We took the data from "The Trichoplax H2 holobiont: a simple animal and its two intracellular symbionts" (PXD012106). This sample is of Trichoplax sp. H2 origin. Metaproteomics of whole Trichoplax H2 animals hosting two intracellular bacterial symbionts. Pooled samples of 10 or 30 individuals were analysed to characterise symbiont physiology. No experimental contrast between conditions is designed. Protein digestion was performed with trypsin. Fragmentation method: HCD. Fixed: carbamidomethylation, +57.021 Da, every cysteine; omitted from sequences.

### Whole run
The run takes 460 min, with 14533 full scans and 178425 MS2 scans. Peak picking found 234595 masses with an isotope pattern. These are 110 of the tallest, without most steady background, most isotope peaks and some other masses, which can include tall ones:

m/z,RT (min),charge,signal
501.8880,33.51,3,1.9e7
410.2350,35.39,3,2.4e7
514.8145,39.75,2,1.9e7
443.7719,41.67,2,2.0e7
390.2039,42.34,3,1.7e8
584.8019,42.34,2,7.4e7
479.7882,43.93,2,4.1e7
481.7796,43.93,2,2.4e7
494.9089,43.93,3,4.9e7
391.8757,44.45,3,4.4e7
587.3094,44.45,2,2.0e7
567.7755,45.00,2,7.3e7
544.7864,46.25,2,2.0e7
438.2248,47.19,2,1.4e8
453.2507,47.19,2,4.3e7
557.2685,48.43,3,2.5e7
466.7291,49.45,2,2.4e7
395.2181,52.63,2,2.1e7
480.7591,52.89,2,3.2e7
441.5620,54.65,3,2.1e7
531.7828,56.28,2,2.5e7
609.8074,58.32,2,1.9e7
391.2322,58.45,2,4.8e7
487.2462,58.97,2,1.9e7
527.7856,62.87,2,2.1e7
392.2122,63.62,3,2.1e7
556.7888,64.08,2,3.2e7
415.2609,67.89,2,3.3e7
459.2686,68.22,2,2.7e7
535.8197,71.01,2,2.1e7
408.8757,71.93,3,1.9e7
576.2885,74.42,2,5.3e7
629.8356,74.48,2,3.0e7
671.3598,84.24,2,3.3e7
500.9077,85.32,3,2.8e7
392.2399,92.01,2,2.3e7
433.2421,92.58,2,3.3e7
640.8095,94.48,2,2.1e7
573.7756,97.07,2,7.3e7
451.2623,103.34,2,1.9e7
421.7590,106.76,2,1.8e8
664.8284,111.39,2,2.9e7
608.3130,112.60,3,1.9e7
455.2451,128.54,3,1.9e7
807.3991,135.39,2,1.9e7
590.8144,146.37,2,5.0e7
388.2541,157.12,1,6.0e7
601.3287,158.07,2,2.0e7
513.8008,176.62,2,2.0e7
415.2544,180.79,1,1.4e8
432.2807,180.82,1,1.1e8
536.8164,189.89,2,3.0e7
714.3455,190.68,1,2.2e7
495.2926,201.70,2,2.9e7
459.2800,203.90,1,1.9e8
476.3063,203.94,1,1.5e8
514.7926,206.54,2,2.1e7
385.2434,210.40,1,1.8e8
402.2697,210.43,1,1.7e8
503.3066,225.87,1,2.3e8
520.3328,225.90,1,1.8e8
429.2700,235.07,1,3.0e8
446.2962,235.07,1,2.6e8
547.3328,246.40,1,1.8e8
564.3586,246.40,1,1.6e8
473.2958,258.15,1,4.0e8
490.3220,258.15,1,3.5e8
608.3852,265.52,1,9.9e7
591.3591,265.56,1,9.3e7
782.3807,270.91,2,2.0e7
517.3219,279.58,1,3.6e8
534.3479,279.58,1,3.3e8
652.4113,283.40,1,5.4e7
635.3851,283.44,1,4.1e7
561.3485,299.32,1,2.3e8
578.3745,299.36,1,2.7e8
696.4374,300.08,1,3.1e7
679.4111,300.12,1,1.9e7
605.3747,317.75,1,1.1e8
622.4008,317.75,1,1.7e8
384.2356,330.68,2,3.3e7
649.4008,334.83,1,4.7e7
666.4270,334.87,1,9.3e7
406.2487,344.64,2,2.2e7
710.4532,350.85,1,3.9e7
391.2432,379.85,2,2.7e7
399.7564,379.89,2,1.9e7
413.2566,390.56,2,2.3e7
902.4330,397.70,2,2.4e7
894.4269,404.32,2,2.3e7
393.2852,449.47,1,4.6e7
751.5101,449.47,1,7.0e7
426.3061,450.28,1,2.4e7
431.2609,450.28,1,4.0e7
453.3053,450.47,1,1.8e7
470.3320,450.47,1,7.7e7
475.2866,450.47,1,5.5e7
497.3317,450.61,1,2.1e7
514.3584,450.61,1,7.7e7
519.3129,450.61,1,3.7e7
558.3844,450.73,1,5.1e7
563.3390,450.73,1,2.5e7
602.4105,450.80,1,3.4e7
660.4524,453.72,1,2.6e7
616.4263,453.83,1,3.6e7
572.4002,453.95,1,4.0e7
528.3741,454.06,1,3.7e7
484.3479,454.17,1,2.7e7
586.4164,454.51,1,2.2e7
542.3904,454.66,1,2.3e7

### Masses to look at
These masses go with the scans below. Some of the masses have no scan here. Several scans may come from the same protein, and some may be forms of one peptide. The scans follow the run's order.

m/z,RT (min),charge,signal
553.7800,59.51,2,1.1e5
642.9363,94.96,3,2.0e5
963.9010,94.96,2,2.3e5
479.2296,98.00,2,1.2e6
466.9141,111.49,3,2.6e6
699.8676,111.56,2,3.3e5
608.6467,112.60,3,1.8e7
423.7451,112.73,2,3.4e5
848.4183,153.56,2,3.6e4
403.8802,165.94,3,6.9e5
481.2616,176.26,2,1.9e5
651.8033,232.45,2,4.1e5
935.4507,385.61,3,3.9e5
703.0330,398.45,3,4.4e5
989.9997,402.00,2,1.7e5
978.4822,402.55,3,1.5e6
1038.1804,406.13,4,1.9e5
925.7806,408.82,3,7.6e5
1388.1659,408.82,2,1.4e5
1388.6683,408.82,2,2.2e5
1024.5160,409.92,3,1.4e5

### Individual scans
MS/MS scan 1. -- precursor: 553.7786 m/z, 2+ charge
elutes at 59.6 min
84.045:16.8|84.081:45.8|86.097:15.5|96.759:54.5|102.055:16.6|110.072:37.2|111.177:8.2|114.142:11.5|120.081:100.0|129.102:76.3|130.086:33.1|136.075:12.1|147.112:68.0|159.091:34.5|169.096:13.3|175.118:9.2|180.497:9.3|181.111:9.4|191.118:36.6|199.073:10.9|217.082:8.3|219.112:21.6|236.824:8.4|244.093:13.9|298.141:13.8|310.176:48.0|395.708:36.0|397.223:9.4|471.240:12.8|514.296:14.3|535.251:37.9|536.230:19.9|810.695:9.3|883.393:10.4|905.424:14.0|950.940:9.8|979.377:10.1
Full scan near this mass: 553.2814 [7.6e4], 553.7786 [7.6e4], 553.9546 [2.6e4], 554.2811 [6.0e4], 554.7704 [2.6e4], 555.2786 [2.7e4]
Peak identities: nothing assigned
Proposed peptide: unidentified

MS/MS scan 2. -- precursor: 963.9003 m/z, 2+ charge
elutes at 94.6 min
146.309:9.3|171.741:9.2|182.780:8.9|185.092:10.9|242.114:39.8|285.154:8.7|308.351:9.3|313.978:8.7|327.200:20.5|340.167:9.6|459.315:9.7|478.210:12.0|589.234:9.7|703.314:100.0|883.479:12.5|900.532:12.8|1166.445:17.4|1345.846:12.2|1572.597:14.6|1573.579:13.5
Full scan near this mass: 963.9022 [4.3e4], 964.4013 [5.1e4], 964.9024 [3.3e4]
Peak identities:
mz,ion
478.210,y4
703.314,y6 +PQ
1166.445,y10
1572.597,y13 +NYE
185.092,b2 +SP
242.114,b3 +G
589.234,y5-NH3
285.154,GIN internal
Proposed peptide: SPGINYETCSDPQGCNK
Conf.: 90%

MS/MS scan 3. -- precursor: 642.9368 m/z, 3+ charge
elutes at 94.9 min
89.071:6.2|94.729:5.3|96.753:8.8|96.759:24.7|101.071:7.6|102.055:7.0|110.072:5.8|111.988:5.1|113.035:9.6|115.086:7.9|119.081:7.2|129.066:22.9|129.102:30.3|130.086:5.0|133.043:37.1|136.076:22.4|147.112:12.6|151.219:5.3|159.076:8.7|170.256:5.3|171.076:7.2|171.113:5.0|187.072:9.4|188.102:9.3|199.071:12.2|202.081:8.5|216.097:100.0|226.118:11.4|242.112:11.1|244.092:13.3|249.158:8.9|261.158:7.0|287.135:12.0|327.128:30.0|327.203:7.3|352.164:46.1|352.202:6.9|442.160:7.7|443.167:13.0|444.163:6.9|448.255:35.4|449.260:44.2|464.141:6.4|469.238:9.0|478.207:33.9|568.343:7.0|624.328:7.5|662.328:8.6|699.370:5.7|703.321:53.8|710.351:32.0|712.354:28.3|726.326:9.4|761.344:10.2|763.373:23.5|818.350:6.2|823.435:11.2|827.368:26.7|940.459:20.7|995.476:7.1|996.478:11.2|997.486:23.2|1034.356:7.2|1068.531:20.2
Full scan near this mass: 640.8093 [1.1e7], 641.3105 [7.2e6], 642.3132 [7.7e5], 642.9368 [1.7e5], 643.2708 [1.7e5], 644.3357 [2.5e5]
Same neutral mass as scan 2, at another charge and at about the same time. Shared peaks include scan 2's b3, y4 and y6.
Peak identities:
mz,ion
147.112,y1 +K
261.158,y2 +N
478.207,y4 +GC
703.321,y6 +PQ
352.164,y6^2
818.350,y7 +D
242.112,b3 +SPG
469.238,b5 +IN
761.344,b7 +YE
129.102,y1-H2O
130.086,y1-NH3
443.167,PQGC internal
464.141,TCSD internal
101.071,imm Q
102.055,imm E
133.043,imm C(cam)
136.076,imm Y
Proposed peptide: SPGINYETCSDPQGCNK
Conf.: 99%

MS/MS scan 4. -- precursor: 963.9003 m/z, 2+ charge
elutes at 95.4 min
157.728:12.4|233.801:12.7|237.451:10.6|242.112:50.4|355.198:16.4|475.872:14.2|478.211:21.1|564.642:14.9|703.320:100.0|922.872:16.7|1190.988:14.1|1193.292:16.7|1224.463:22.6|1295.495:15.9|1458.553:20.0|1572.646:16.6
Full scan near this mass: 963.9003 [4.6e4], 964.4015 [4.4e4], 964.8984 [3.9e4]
The same precursor as scan 2. The peaks in common include scan 2's b3, y4 and y6.
Peak identities:
mz,ion
478.211,y4
703.320,y6 +PQ
1295.495,y11
1458.553,y12 +Y
242.112,b3 +SPG
355.198,b4 +I
1224.463,b11
Proposed peptide: SPGINYETCSDPQGCNK
Conf.: 90%

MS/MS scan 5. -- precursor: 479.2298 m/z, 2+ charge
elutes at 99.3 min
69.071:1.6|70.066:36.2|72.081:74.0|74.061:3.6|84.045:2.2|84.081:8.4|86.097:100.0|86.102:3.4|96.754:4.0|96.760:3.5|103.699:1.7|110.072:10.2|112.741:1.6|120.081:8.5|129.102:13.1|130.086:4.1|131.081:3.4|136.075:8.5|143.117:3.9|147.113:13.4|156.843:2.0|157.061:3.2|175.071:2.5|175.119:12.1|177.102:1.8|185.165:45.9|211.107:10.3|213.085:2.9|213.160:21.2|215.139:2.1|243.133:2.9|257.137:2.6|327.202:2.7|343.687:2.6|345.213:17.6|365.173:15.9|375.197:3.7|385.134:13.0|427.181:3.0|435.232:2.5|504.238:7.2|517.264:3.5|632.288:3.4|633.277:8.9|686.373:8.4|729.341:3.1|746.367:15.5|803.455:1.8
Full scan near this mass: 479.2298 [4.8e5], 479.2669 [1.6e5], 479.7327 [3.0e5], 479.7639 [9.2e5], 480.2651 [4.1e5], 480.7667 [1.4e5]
Peak identities:
mz,ion
147.113,y1 +K
345.213,y3 +PT
517.264,y5 +GD
632.288,y6 +D
729.341,y7 +P
365.173,y7^2
129.102,y1-H2O
130.086,y1-NH3
327.202,y3-H2O
211.107,b2-H2O
385.134,PDGD internal
70.066,imm P
72.081,imm V
74.061,imm T
84.081,imm K-NH3
Proposed peptide: [Acetyl]-SVPDGDPTK
Conf.: 99%

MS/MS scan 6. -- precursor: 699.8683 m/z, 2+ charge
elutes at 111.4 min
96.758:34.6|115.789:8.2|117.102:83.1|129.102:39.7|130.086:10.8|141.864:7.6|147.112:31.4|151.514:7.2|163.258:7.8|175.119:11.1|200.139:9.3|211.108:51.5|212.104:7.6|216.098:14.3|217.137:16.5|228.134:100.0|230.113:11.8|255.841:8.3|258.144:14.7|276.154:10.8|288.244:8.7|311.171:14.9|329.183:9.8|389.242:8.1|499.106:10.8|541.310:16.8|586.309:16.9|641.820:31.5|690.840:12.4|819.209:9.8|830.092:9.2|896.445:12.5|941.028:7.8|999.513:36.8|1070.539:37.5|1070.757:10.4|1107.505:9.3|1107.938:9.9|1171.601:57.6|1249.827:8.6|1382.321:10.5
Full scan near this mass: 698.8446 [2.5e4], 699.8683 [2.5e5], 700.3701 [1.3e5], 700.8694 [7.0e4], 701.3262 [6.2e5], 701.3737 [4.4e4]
Peak identities:
mz,ion
147.112,y1 +K
276.154,y2 +E
389.242,y3 +I
999.513,y8
1070.539,y9 +A
1171.601,y10 +T
586.309,y10^2
228.134,b2 +VQ
329.183,b3 +T
129.102,y1-H2O
130.086,y1-NH3
258.144,y2-H2O
641.820,y11-NH3^2
211.108,b2-NH3
311.171,b3-H2O
200.139,a2
212.104,QT-H2O internal
230.113,QT internal
Proposed peptide: VQTAGYDKFIEK
Conf.: 99%

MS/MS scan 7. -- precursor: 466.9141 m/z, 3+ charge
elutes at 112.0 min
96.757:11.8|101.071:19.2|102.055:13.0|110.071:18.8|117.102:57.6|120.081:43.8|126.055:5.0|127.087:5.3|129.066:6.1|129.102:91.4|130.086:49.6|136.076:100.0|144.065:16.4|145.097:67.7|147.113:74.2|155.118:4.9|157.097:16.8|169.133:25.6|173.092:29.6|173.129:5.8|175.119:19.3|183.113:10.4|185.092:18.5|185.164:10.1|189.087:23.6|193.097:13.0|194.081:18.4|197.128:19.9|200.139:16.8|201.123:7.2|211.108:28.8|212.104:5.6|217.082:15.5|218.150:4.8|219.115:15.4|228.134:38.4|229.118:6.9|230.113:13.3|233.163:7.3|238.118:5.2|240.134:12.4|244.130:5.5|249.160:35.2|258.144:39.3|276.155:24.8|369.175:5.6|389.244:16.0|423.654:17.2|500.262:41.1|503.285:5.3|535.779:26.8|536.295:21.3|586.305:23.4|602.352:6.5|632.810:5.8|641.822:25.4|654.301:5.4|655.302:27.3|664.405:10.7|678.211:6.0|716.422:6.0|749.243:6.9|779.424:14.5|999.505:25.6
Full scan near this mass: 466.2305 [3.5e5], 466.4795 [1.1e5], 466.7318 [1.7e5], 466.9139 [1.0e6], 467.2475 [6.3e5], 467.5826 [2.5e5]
Same neutral mass as scan 6, in a different charge state. The peaks in common include that scan's b2, y1, y2, y3, y8 and y10^2.
Peak identities:
mz,ion
147.113,y1 +K
276.155,y2 +E
389.244,y3 +I
664.405,y5 +KF
779.424,y6 +D
999.505,y8 +GY
500.262,y8^2
535.779,y9^2 +A
586.305,y10^2 +T
228.134,b2 +VQ
129.102,y1-H2O
130.086,y1-NH3
258.144,y2-H2O
641.822,y11-NH3^2
211.108,b2-NH3
200.139,a2
129.066,AG internal
145.097,TA-CO internal
173.092,TA internal
212.104,QT-H2O internal
230.113,QT internal
244.130,DK internal
101.071,imm Q
102.055,imm E
120.081,imm F
136.076,imm Y
Proposed peptide: VQTAGYDKFIEK
Conf.: 99%

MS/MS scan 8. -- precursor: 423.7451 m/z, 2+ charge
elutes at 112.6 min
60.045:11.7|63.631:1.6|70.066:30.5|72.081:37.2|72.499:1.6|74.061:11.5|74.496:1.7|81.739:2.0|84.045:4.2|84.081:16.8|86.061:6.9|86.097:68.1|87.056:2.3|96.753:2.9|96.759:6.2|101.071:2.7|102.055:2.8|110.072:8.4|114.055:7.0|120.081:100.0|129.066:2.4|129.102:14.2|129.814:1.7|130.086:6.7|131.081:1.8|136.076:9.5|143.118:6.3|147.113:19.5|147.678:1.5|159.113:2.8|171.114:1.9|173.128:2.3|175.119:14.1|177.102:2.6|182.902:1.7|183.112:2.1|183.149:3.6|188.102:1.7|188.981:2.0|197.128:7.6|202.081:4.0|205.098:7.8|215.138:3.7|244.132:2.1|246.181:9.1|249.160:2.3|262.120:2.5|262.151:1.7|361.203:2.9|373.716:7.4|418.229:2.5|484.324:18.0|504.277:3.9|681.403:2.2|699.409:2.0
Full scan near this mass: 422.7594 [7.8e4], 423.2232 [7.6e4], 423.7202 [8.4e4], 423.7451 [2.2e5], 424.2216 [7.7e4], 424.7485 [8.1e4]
Peak identities:
mz,ion
175.119,y1 +R
484.324,y4 +PVL
699.409,y7 +GGT
205.098,b2 +FG
262.120,b3 +G
681.403,y7-H2O
177.102,a2
197.128,PV internal
70.066,imm P
72.081,imm V
74.061,imm T
86.097,imm L/I
120.081,imm F
Proposed peptide: FGGTPVLR
Conf.: 90%

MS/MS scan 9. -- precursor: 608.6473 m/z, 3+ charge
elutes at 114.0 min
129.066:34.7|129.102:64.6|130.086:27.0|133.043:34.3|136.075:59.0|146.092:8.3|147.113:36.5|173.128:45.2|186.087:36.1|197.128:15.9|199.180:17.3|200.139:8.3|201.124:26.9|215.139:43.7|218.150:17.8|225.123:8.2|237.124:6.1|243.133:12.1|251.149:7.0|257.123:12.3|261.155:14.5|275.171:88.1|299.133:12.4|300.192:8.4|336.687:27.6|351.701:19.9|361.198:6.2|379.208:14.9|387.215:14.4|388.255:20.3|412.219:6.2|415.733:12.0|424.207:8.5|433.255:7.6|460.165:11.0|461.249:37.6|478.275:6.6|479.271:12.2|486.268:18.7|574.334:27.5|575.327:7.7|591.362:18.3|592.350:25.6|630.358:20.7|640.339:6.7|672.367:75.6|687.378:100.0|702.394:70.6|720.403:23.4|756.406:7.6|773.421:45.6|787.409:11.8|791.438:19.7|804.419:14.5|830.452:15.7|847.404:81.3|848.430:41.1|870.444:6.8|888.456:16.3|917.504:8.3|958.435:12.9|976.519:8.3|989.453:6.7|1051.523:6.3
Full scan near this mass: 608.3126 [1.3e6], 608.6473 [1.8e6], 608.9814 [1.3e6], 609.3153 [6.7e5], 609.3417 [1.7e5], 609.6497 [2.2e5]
Peak identities:
mz,ion
147.113,y1 +K
261.155,y2 +N
672.367,y6
336.687,y6^2
773.421,y7 +T
387.215,y7^2
486.268,b5
640.339,b7 +PG
787.409,b8 +F
888.456,b9 +T
1051.523,b10 +Y
129.102,y1-H2O
130.086,y1-NH3
870.444,b9-H2O
257.123,GQA internal
299.133,PSN internal
412.219,PSNI internal
136.075,imm Y
Proposed peptide: KTGQAPGFTYTPSNINK
Conf.: 99%
Further peaks fit a co-eluting peptide: EIVHLQAGQCGNQIGAK [z=3] - y2 218.150, b2 243.133, y3 275.171, y4 388.255, y6 630.358, y7 687.378, b6 720.403, b7 791.438, y8 847.404, b9 976.519

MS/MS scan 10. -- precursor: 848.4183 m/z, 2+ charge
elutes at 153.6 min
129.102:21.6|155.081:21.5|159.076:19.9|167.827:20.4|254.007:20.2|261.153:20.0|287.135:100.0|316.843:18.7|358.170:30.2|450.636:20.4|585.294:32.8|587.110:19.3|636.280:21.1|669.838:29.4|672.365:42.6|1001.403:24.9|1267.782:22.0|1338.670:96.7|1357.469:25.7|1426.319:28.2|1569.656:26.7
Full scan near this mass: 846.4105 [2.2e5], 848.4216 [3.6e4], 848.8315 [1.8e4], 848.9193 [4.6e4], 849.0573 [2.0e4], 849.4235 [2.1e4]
Against scan 9, this peptide measures about 128.10 Da lighter. The peaks in common include that scan's y2 and y6. Moved by the same mass: that scan's b5 to 358.170 (b4 here).
Peak identities:
mz,ion
261.153,y2 +NK
672.365,y6
1338.670,y12
669.838,y12^2
159.076,b2 +TG
287.135,b3 +Q
358.170,b4 +A
129.102,y1-H2O
155.081,PG internal
Proposed peptide: TGQAPGFTYTPSNINK
Conf.: 90%

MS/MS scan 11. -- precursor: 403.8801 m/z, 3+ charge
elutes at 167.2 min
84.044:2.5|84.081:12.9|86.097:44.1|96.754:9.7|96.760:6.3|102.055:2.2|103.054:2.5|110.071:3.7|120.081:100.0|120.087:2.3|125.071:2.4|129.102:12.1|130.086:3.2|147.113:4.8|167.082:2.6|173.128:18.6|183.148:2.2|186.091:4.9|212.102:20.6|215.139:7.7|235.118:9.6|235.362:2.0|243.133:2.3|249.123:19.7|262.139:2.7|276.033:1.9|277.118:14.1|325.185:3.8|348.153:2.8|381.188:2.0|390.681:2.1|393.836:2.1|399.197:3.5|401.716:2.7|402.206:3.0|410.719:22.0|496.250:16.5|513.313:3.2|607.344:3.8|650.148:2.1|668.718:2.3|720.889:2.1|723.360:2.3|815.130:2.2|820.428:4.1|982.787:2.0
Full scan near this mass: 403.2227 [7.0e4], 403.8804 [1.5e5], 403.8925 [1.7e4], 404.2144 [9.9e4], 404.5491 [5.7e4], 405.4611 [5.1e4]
Peak identities:
mz,ion
147.113,y1 +K
262.139,y2 +D
399.197,y3 +H
496.250,y4 +P
820.428,y7 +PNL
410.719,y7^2
277.118,b2 +FE
129.102,y1-H2O
130.086,y1-NH3
381.188,y3-H2O
401.716,y7-H2O^2
402.206,y7-NH3^2
249.123,a2
212.102,PN internal
215.139,EL-CO internal
235.118,PH internal
243.133,EL internal
325.185,LPN internal
84.044,imm E-H2O
84.081,imm K-NH3
86.097,imm L/I
102.055,imm E
110.071,imm H
120.081,imm F
Proposed peptide: FELPNLPHDK
Conf.: 99%

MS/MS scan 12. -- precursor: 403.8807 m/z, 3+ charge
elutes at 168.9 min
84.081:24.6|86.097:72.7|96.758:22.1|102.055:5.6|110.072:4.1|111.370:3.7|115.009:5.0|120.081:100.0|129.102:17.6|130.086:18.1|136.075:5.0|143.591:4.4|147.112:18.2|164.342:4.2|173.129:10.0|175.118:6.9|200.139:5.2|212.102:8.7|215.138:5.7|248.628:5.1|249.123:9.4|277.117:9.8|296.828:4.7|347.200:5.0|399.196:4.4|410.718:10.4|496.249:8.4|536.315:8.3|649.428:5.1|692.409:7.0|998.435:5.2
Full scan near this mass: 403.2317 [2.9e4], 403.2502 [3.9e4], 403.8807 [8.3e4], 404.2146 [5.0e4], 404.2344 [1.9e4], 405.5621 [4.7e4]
The same precursor as scan 11, but 2 min later. The peaks in common include scan 11's b2, y1, y3, y4 and y7^2.
Peak identities:
mz,ion
147.112,y1 +K
399.196,y3 +HD
496.249,y4 +P
248.628,y4^2
410.718,y7^2 +PNL
277.117,b2 +FE
129.102,y1-H2O
130.086,y1-NH3
249.123,a2
212.102,PN internal
84.081,imm K-NH3
86.097,imm L/I
102.055,imm E
110.072,imm H
120.081,imm F
Proposed peptide: FELPNLPHDK
Conf.: 99%

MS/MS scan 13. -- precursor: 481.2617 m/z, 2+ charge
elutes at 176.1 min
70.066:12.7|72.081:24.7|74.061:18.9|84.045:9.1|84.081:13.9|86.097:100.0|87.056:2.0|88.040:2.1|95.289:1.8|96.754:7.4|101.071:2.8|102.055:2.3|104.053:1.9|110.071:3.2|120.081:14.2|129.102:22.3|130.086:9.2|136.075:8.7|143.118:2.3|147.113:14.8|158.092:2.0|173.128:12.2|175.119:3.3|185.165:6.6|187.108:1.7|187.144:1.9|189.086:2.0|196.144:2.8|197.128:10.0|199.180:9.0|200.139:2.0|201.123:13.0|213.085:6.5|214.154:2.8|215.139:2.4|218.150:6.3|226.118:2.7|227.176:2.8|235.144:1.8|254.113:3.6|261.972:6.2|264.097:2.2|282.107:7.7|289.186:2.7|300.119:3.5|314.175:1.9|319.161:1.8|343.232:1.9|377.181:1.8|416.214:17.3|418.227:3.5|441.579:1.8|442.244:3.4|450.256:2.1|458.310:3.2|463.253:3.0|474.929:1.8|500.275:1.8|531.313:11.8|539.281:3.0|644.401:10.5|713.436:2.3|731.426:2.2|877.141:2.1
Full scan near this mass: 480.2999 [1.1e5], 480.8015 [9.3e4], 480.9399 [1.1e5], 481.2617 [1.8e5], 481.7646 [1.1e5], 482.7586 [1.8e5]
Peak identities:
mz,ion
147.113,y1 +K
218.150,y2 +A
289.186,y3 +A
418.227,y4 +E
531.313,y5 +I
644.401,y6 +L
731.426,y7 +S
129.102,y1-H2O
130.086,y1-NH3
200.139,y2-H2O
201.123,y2-NH3
213.085,b2-H2O
300.119,b3-H2O
102.055,a1
74.061,imm T
84.045,imm E-H2O
84.081,imm K-NH3
86.097,imm L/I
Proposed peptide: [Acetyl]-STSLIEAAK
Conf.: 99%

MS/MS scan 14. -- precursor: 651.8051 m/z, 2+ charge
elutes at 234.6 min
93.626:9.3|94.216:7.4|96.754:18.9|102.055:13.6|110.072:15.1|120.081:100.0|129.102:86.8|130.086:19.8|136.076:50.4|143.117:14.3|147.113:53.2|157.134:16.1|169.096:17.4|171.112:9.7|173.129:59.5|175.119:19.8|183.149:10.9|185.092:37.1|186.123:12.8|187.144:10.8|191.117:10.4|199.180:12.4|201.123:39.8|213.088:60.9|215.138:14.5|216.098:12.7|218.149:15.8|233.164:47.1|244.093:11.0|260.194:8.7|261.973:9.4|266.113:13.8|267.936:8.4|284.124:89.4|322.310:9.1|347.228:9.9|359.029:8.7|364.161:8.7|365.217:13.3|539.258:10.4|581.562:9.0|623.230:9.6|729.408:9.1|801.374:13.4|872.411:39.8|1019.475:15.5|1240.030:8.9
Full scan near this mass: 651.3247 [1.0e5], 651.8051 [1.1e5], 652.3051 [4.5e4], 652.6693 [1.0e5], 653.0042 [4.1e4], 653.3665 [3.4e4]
Peak identities:
mz,ion
147.113,y1 +K
218.149,y2 +A
365.217,y3 +F
801.374,y7
872.411,y8 +A
1019.475,y9 +F
213.088,b2 +DP
284.124,b3 +A
129.102,y1-H2O
130.086,y1-NH3
201.123,y2-NH3
266.113,b3-H2O
185.092,a2
169.096,PA internal
120.081,imm F
Proposed peptide: DPAFASDSFFAK
Conf.: 99%

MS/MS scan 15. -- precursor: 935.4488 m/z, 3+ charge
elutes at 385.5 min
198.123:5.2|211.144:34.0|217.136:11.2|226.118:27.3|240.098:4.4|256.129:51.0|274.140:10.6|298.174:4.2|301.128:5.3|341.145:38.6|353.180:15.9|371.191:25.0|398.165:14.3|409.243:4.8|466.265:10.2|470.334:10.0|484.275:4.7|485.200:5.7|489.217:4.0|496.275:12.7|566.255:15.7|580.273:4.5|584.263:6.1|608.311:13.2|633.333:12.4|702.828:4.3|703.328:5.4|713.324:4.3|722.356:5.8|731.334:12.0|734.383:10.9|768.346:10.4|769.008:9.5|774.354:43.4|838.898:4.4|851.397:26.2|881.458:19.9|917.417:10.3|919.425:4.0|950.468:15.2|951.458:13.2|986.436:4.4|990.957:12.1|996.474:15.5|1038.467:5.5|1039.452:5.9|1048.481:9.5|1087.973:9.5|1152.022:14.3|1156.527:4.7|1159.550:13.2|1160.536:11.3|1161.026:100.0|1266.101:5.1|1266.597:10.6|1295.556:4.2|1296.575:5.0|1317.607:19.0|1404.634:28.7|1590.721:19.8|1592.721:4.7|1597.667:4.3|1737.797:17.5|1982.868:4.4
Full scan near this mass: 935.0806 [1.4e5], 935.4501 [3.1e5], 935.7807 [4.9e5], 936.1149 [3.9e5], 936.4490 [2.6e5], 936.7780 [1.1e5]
Peak identities:
mz,ion
409.243,y3 +YVK
496.275,y4 +S
633.333,y5 +H
734.383,y6 +T
881.458,y7 +F
996.474,y8 +D
1159.550,y9 +Y
580.273,y9^2
1317.607,y11 +GT
1404.634,y12 +S
702.828,y12^2
1590.721,y13 +W
1737.797,y14 +F
990.957,y17^2 +GSV
1048.481,y18^2 +D
1161.026,y20^2 +PQ
1266.101,y22^2 +PI
274.140,b3 +SSV
371.191,b4 +P
484.275,b5 +I
1152.022,y20-H2O^2
256.129,b3-H2O
353.180,b4-H2O
466.265,b5-H2O
198.123,PQ-CO internal
211.144,PI internal
226.118,PQ internal
341.145,PQD internal
398.165,PQDG internal
485.200,PQDGS internal
584.263,PQDGSV internal
703.328,y12^2 iso1
1266.597,y22^2 iso1
Proposed peptide: SSVPIPQDGSVFWSGTYDFTHSYVK
Conf.: 99%

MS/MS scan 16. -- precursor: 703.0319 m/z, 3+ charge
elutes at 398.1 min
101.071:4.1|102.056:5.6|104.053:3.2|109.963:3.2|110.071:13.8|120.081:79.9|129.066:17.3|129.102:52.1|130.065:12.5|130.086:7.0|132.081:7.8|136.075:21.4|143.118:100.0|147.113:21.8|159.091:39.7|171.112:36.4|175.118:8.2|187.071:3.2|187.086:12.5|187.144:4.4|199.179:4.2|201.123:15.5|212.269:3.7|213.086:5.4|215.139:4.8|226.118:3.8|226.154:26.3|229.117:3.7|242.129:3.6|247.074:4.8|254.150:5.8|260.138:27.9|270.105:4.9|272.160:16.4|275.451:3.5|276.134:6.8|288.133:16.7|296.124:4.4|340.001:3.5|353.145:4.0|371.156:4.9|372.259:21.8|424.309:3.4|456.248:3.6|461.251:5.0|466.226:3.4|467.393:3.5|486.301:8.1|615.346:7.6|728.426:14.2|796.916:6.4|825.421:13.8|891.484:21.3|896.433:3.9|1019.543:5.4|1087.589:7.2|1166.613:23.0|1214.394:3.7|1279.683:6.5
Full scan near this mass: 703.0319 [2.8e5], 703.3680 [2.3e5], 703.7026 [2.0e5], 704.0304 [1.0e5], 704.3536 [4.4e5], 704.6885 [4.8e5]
Peak identities:
mz,ion
147.113,y1 +K
372.259,y3 +PK
486.301,y4 +N
615.346,y5 +E
728.426,y6 +L
891.484,y7 +Y
1019.543,y8 +Q
1166.613,y9 +F
1279.683,y10 +L
796.916,y13^2 +PDT
825.421,y14^2 +G
171.112,b2 +GI
272.160,b3 +T
129.102,y1-H2O
130.086,y1-NH3
254.150,b3-H2O
143.118,a2
187.144,IT-CO internal
213.086,PD internal
215.139,IT internal
226.154,PK internal
260.138,TW-CO internal
270.105,GPD internal
276.134,FQ internal
288.133,TW internal
371.156,GPDT internal
101.071,imm Q
102.056,imm E
120.081,imm F
136.075,imm Y
159.091,imm W
Proposed peptide: GITWGPDTLFQYLENPKK
Conf.: 99%

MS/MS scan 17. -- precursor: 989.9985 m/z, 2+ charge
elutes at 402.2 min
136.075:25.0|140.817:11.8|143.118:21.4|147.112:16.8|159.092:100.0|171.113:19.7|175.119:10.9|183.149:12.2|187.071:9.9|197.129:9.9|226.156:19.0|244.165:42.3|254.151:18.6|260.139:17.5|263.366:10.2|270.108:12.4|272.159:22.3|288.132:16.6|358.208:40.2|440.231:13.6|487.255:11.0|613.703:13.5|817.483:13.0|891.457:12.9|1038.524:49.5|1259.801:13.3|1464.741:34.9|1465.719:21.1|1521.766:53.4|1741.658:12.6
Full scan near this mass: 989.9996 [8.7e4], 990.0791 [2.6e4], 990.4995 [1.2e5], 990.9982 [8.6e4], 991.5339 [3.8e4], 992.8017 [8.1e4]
Relative to scan 16, this peptide measures about 128.09 Da lighter. Shared peaks include scan 16's b2, b3 and y1. Shifted by that mass: scan 16's y3 to 244.165 (y2 here), y4 to 358.208 (y3 here), y5 to 487.255 (y4 here), y8 to 891.457 (y7 here), y9 to 1038.524 (y8 here).
Peak identities:
mz,ion
147.112,y1 +K
244.165,y2 +P
358.208,y3 +N
487.255,y4 +E
891.457,y7 +QYL
1038.524,y8 +F
1464.741,y12
1521.766,y13 +G
171.113,b2 +GI
272.159,b3 +T
226.156,y2-H2O
254.151,b3-H2O
440.231,b4-H2O
143.118,a2
260.139,TW-CO internal
270.108,GPD internal
288.132,TW internal
136.075,imm Y
159.092,imm W
Proposed peptide: GITWGPDTLFQYLENPK
Conf.: 99%

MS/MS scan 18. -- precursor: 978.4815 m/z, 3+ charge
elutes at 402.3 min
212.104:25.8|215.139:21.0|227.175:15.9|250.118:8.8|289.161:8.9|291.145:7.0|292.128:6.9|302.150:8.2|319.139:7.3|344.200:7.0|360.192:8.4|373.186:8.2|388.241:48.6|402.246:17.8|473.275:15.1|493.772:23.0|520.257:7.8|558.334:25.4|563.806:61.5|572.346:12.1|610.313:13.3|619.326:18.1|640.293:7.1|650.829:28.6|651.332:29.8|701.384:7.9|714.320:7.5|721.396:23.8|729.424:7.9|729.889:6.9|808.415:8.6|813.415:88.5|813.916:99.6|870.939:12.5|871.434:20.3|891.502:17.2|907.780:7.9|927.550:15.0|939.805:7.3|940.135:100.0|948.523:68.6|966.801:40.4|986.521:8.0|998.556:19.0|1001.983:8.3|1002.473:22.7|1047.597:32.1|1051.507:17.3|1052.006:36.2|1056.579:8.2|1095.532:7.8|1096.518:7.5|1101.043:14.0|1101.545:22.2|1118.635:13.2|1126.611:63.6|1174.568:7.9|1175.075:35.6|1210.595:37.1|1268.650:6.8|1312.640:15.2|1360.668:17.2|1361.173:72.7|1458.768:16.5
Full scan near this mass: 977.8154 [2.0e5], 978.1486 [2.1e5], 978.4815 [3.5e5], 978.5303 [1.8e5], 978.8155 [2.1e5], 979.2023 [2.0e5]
Peak identities:
mz,ion
388.241,y3 +GRR
344.200,y6^2 +ALD
986.521,y9 +AVE
493.772,y9^2
1101.545,y10 +D
650.829,y12^2 +AQ
813.415,y15^2 +PLD
870.939,y16^2 +D
1001.983,y18^2 +FD
1051.507,y19^2 +V
1101.043,y20^2 +V
1174.568,y21^2 +F
1360.668,y25^2
939.805,y26^3 +P
212.104,b2 +NP
291.145,b3-H2O
292.128,b3-NH3
714.320,b7-NH3
302.150,PGF internal
373.186,PGFA internal
520.257,PGFAF internal
619.326,PGFAFV internal
640.293,PLDAQD internal
651.332,y12^2 iso1
813.916,y15^2 iso1
871.434,y16^2 iso1
940.135,y26^3 iso1
1052.006,y19^2 iso1
1175.075,y21^2 iso1
1361.173,y25^2 iso1
Proposed peptide: NPPGFAFVVFDDPLDAQDAVEALDGRR via the M+2 peak
Conf.: 80%
Lower-ranked matches: NPPGFAFVVFDDPLDAQ[Deamidated]DAVEALDGRR via the M+1 peak [10%]
The extra dalton could be deamidation or an isotope peak.

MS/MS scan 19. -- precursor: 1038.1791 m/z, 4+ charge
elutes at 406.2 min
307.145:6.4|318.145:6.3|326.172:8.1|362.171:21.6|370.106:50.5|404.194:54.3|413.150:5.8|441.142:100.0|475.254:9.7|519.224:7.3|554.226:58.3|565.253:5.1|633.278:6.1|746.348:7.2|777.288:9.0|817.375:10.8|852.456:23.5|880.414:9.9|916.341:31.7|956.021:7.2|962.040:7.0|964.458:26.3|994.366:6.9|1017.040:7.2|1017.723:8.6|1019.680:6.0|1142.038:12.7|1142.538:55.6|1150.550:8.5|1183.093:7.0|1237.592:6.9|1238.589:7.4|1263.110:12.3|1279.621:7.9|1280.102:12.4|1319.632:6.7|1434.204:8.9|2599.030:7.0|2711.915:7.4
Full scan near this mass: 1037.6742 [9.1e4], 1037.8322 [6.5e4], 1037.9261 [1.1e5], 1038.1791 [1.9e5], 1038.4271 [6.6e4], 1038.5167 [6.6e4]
Peak identities:
mz,ion
307.145,y2 +CK
404.194,y3 +P
519.224,y4 +D
746.348,y6 +NL
817.375,y7 +A
964.458,y8 +F
1150.550,y10 +SV
1237.592,y11 +S
777.288,b19^3
326.172,LDP internal
1238.589,y11 iso1
Proposed peptide: CSDYQASHTMEHEVDCHELWM[Oxidation]TFSSVFANLDPCK via the M+2 peak
Conf.: 40%
Lower-ranked matches: CSDYQASHTM[Oxidation]EHEVDCHELWMTFSSVFANLDPCK via the M+2 peak [35%]; CSDYQ[Deamidated]ASHTM[Oxidation]EHEVDCHELWMTFSSVFANLDPCK via the M+1 peak [10%]

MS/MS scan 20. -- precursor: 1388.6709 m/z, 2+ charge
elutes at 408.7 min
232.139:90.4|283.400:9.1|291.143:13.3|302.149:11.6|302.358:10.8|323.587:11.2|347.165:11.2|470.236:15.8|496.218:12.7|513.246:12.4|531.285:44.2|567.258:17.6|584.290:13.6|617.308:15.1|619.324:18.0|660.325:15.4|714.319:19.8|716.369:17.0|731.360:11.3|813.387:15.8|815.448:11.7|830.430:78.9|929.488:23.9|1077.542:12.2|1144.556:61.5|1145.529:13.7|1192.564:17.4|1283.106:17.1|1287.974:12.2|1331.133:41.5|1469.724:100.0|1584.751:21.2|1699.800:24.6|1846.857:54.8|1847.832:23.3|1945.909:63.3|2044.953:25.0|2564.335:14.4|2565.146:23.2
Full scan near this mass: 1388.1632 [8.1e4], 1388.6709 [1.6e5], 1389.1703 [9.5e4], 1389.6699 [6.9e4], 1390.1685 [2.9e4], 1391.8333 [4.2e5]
Peak identities:
mz,ion
232.139,y2 +GR
347.165,y3 +D
531.285,y5 +AL
660.325,y6 +E
1144.556,y11
1469.724,y14 +PLD
1584.751,y15 +D
1699.800,y16 +D
1846.857,y17 +F
2044.953,y19 +VV
1331.133,y25^2
513.246,b5
584.290,b6 +A
731.360,b7 +F
830.430,b8 +V
929.488,b9 +V
1945.909,b18
291.143,b3-H2O
496.218,b5-NH3
567.258,b6-NH3
714.319,b7-NH3
813.387,b8-NH3
302.149,PGF internal
617.308,PPGFAF internal
619.324,PGFAFV internal
Proposed peptide: NPPGFAFVVFDDPLDAQDAVEALDGR via the M+1 peak
Conf.: 99%

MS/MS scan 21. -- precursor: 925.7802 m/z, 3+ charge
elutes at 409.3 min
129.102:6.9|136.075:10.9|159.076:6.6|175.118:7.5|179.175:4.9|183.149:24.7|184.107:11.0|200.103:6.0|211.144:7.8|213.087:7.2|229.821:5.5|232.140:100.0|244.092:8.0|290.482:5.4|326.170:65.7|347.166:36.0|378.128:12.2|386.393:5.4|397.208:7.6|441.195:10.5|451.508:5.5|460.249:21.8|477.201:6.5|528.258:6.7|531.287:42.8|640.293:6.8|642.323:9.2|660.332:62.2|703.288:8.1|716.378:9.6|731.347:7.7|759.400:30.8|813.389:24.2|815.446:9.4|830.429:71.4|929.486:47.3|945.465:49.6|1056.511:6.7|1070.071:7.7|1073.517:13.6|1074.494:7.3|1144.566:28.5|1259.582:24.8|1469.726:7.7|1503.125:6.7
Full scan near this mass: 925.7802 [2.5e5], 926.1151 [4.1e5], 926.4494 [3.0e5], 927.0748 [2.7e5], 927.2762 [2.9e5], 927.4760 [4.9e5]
Peak identities:
mz,ion
175.118,y1 +R
232.140,y2 +G
347.166,y3 +D
460.249,y4 +L
531.287,y5 +A
660.332,y6 +E
759.400,y7 +V
945.465,y9 +DA
1073.517,y10 +Q
1144.566,y11 +A
1259.582,y12 +D
1469.726,y14 +PL
731.347,b7
830.429,b8 +V
929.486,b9 +V
642.323,y6-H2O
1056.511,y10-NH3
528.258,y10-H2O^2
813.389,b8-NH3
184.107,a2
183.149,PL-CO internal
200.103,AQ internal
211.144,PL internal
213.087,DP internal
244.092,QD internal
326.170,DPL internal
378.128,FDD internal
397.208,PLDA internal
441.195,DDPL internal
640.293,PLDAQD internal
Proposed peptide: NPPGFAFVVFDDPLDAQDAVEALDGR
Conf.: 99%

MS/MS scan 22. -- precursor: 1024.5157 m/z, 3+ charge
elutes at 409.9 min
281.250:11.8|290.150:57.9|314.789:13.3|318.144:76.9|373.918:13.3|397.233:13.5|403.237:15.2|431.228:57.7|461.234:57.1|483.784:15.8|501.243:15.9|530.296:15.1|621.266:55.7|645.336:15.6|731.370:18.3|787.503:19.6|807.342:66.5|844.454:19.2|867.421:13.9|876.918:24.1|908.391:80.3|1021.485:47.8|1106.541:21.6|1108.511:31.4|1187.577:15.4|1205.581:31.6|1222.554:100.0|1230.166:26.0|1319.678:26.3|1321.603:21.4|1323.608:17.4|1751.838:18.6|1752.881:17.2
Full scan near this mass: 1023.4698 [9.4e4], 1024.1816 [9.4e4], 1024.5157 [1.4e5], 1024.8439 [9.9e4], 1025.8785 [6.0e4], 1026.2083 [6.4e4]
Peak identities:
mz,ion
461.234,y4
621.266,y5 +C
807.342,y6 +W
908.391,y7 +T
1021.485,y8 +L
1108.511,y9 +S
1222.554,y10 +N
1321.603,y11 +V
1751.838,y15
1106.541,b10
1205.581,b11 +V
867.421,y15-H2O^2
731.370,b7-H2O
844.454,b8-H2O
1187.577,b11-H2O
318.144,PGY internal
431.228,LPGY internal
530.296,PGYLV internal
Proposed peptide: TVGNLYTLEDVLPGYLVNSLTWCGQEK via the M+2 peak
Conf.: 90%

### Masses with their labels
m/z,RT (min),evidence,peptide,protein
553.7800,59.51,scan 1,unlabelled,-
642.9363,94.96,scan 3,SPGINYETCSDPQGCNK,Uncharacterized protein (B3RIY1)
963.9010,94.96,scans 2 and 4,SPGINYETCSDPQGCNK,Uncharacterized protein (B3RIY1)
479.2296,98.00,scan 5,[Acetyl]-SVPDGDPTK,Cytochrome c domain-containing protein (B3RNR9)
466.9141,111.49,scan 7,VQTAGYDKFIEK,Uncharacterized protein (B3RIY1)
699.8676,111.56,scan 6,VQTAGYDKFIEK,Uncharacterized protein (B3RIY1)
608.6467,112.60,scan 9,KTGQAPGFTYTPSNINK,Cytochrome c domain-containing protein (B3RNR9)
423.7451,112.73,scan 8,FGGTPVLR,ribose-5-phosphate isomerase (B3S327)
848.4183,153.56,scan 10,TGQAPGFTYTPSNINK,Cytochrome c domain-containing protein (B3RNR9)
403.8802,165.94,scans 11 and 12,FELPNLPHDK,Uncharacterized protein (B3RIY1)
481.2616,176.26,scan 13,[Acetyl]-STSLIEAAK,ribose-5-phosphate isomerase (B3S327)
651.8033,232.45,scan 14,DPAFASDSFFAK,Uncharacterized protein (B3RIY1)
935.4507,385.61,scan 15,SSVPIPQDGSVFWSGTYDFTHSYVK,Uncharacterized protein (B3RIY1)
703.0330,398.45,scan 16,GITWGPDTLFQYLENPKK,Cytochrome c domain-containing protein (B3RNR9)
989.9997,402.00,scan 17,GITWGPDTLFQYLENPK,Cytochrome c domain-containing protein (B3RNR9)
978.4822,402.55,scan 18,NPPGFAFVVFDDPLDAQDAVEALDGRR via the M+2 peak (uncertain),RRM domain-containing protein (B3S183)
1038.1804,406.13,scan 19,CSDYQASHTMEHEVDCHELWM[Oxidation]TFSSVFANLDPCK via the M+2 peak (modification uncertain),Uncharacterized protein (B3RIY1)
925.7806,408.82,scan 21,NPPGFAFVVFDDPLDAQDAVEALDGR,RRM domain-containing protein (B3S183)
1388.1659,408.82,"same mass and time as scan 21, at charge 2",NPPGFAFVVFDDPLDAQDAVEALDGR,RRM domain-containing protein (B3S183)
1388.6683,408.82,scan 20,NPPGFAFVVFDDPLDAQDAVEALDGR via the M+1 peak,RRM domain-containing protein (B3S183)
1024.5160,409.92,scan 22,TVGNLYTLEDVLPGYLVNSLTWCGQEK via the M+2 peak,Uncharacterized protein (B3RIY1)

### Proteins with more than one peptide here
- Scans 2, 3, 4, 6, 7, 11, 12, 14, 15, 19 and 22: 7 peptides of Uncharacterized protein (TRIADDRAFT_19184, B3RIY1, Trichoplax adhaerens). These scans cover residues 46-160 and 191-212 of its 276 residues.
- Scans 5, 9, 10, 16 and 17: 5 peptides of Cytochrome c domain-containing protein (TRIADDRAFT_37186, B3RNR9, Trichoplax adhaerens). These scans cover residues 2-10 and 44-78 of its 108 residues.
- Scans 8 and 13: 2 peptides of ribose-5-phosphate isomerase (TRIADDRAFT_58573, B3S327, Trichoplax adhaerens). These scans cover residues 2-10 and 189-196 of its 266 residues.
- Scans 18, 20 and 21: 2 peptides of RRM domain-containing protein (TRIADDRAFT_64092, B3S183, Trichoplax adhaerens). These scans cover residues 39-65 of its 247 residues.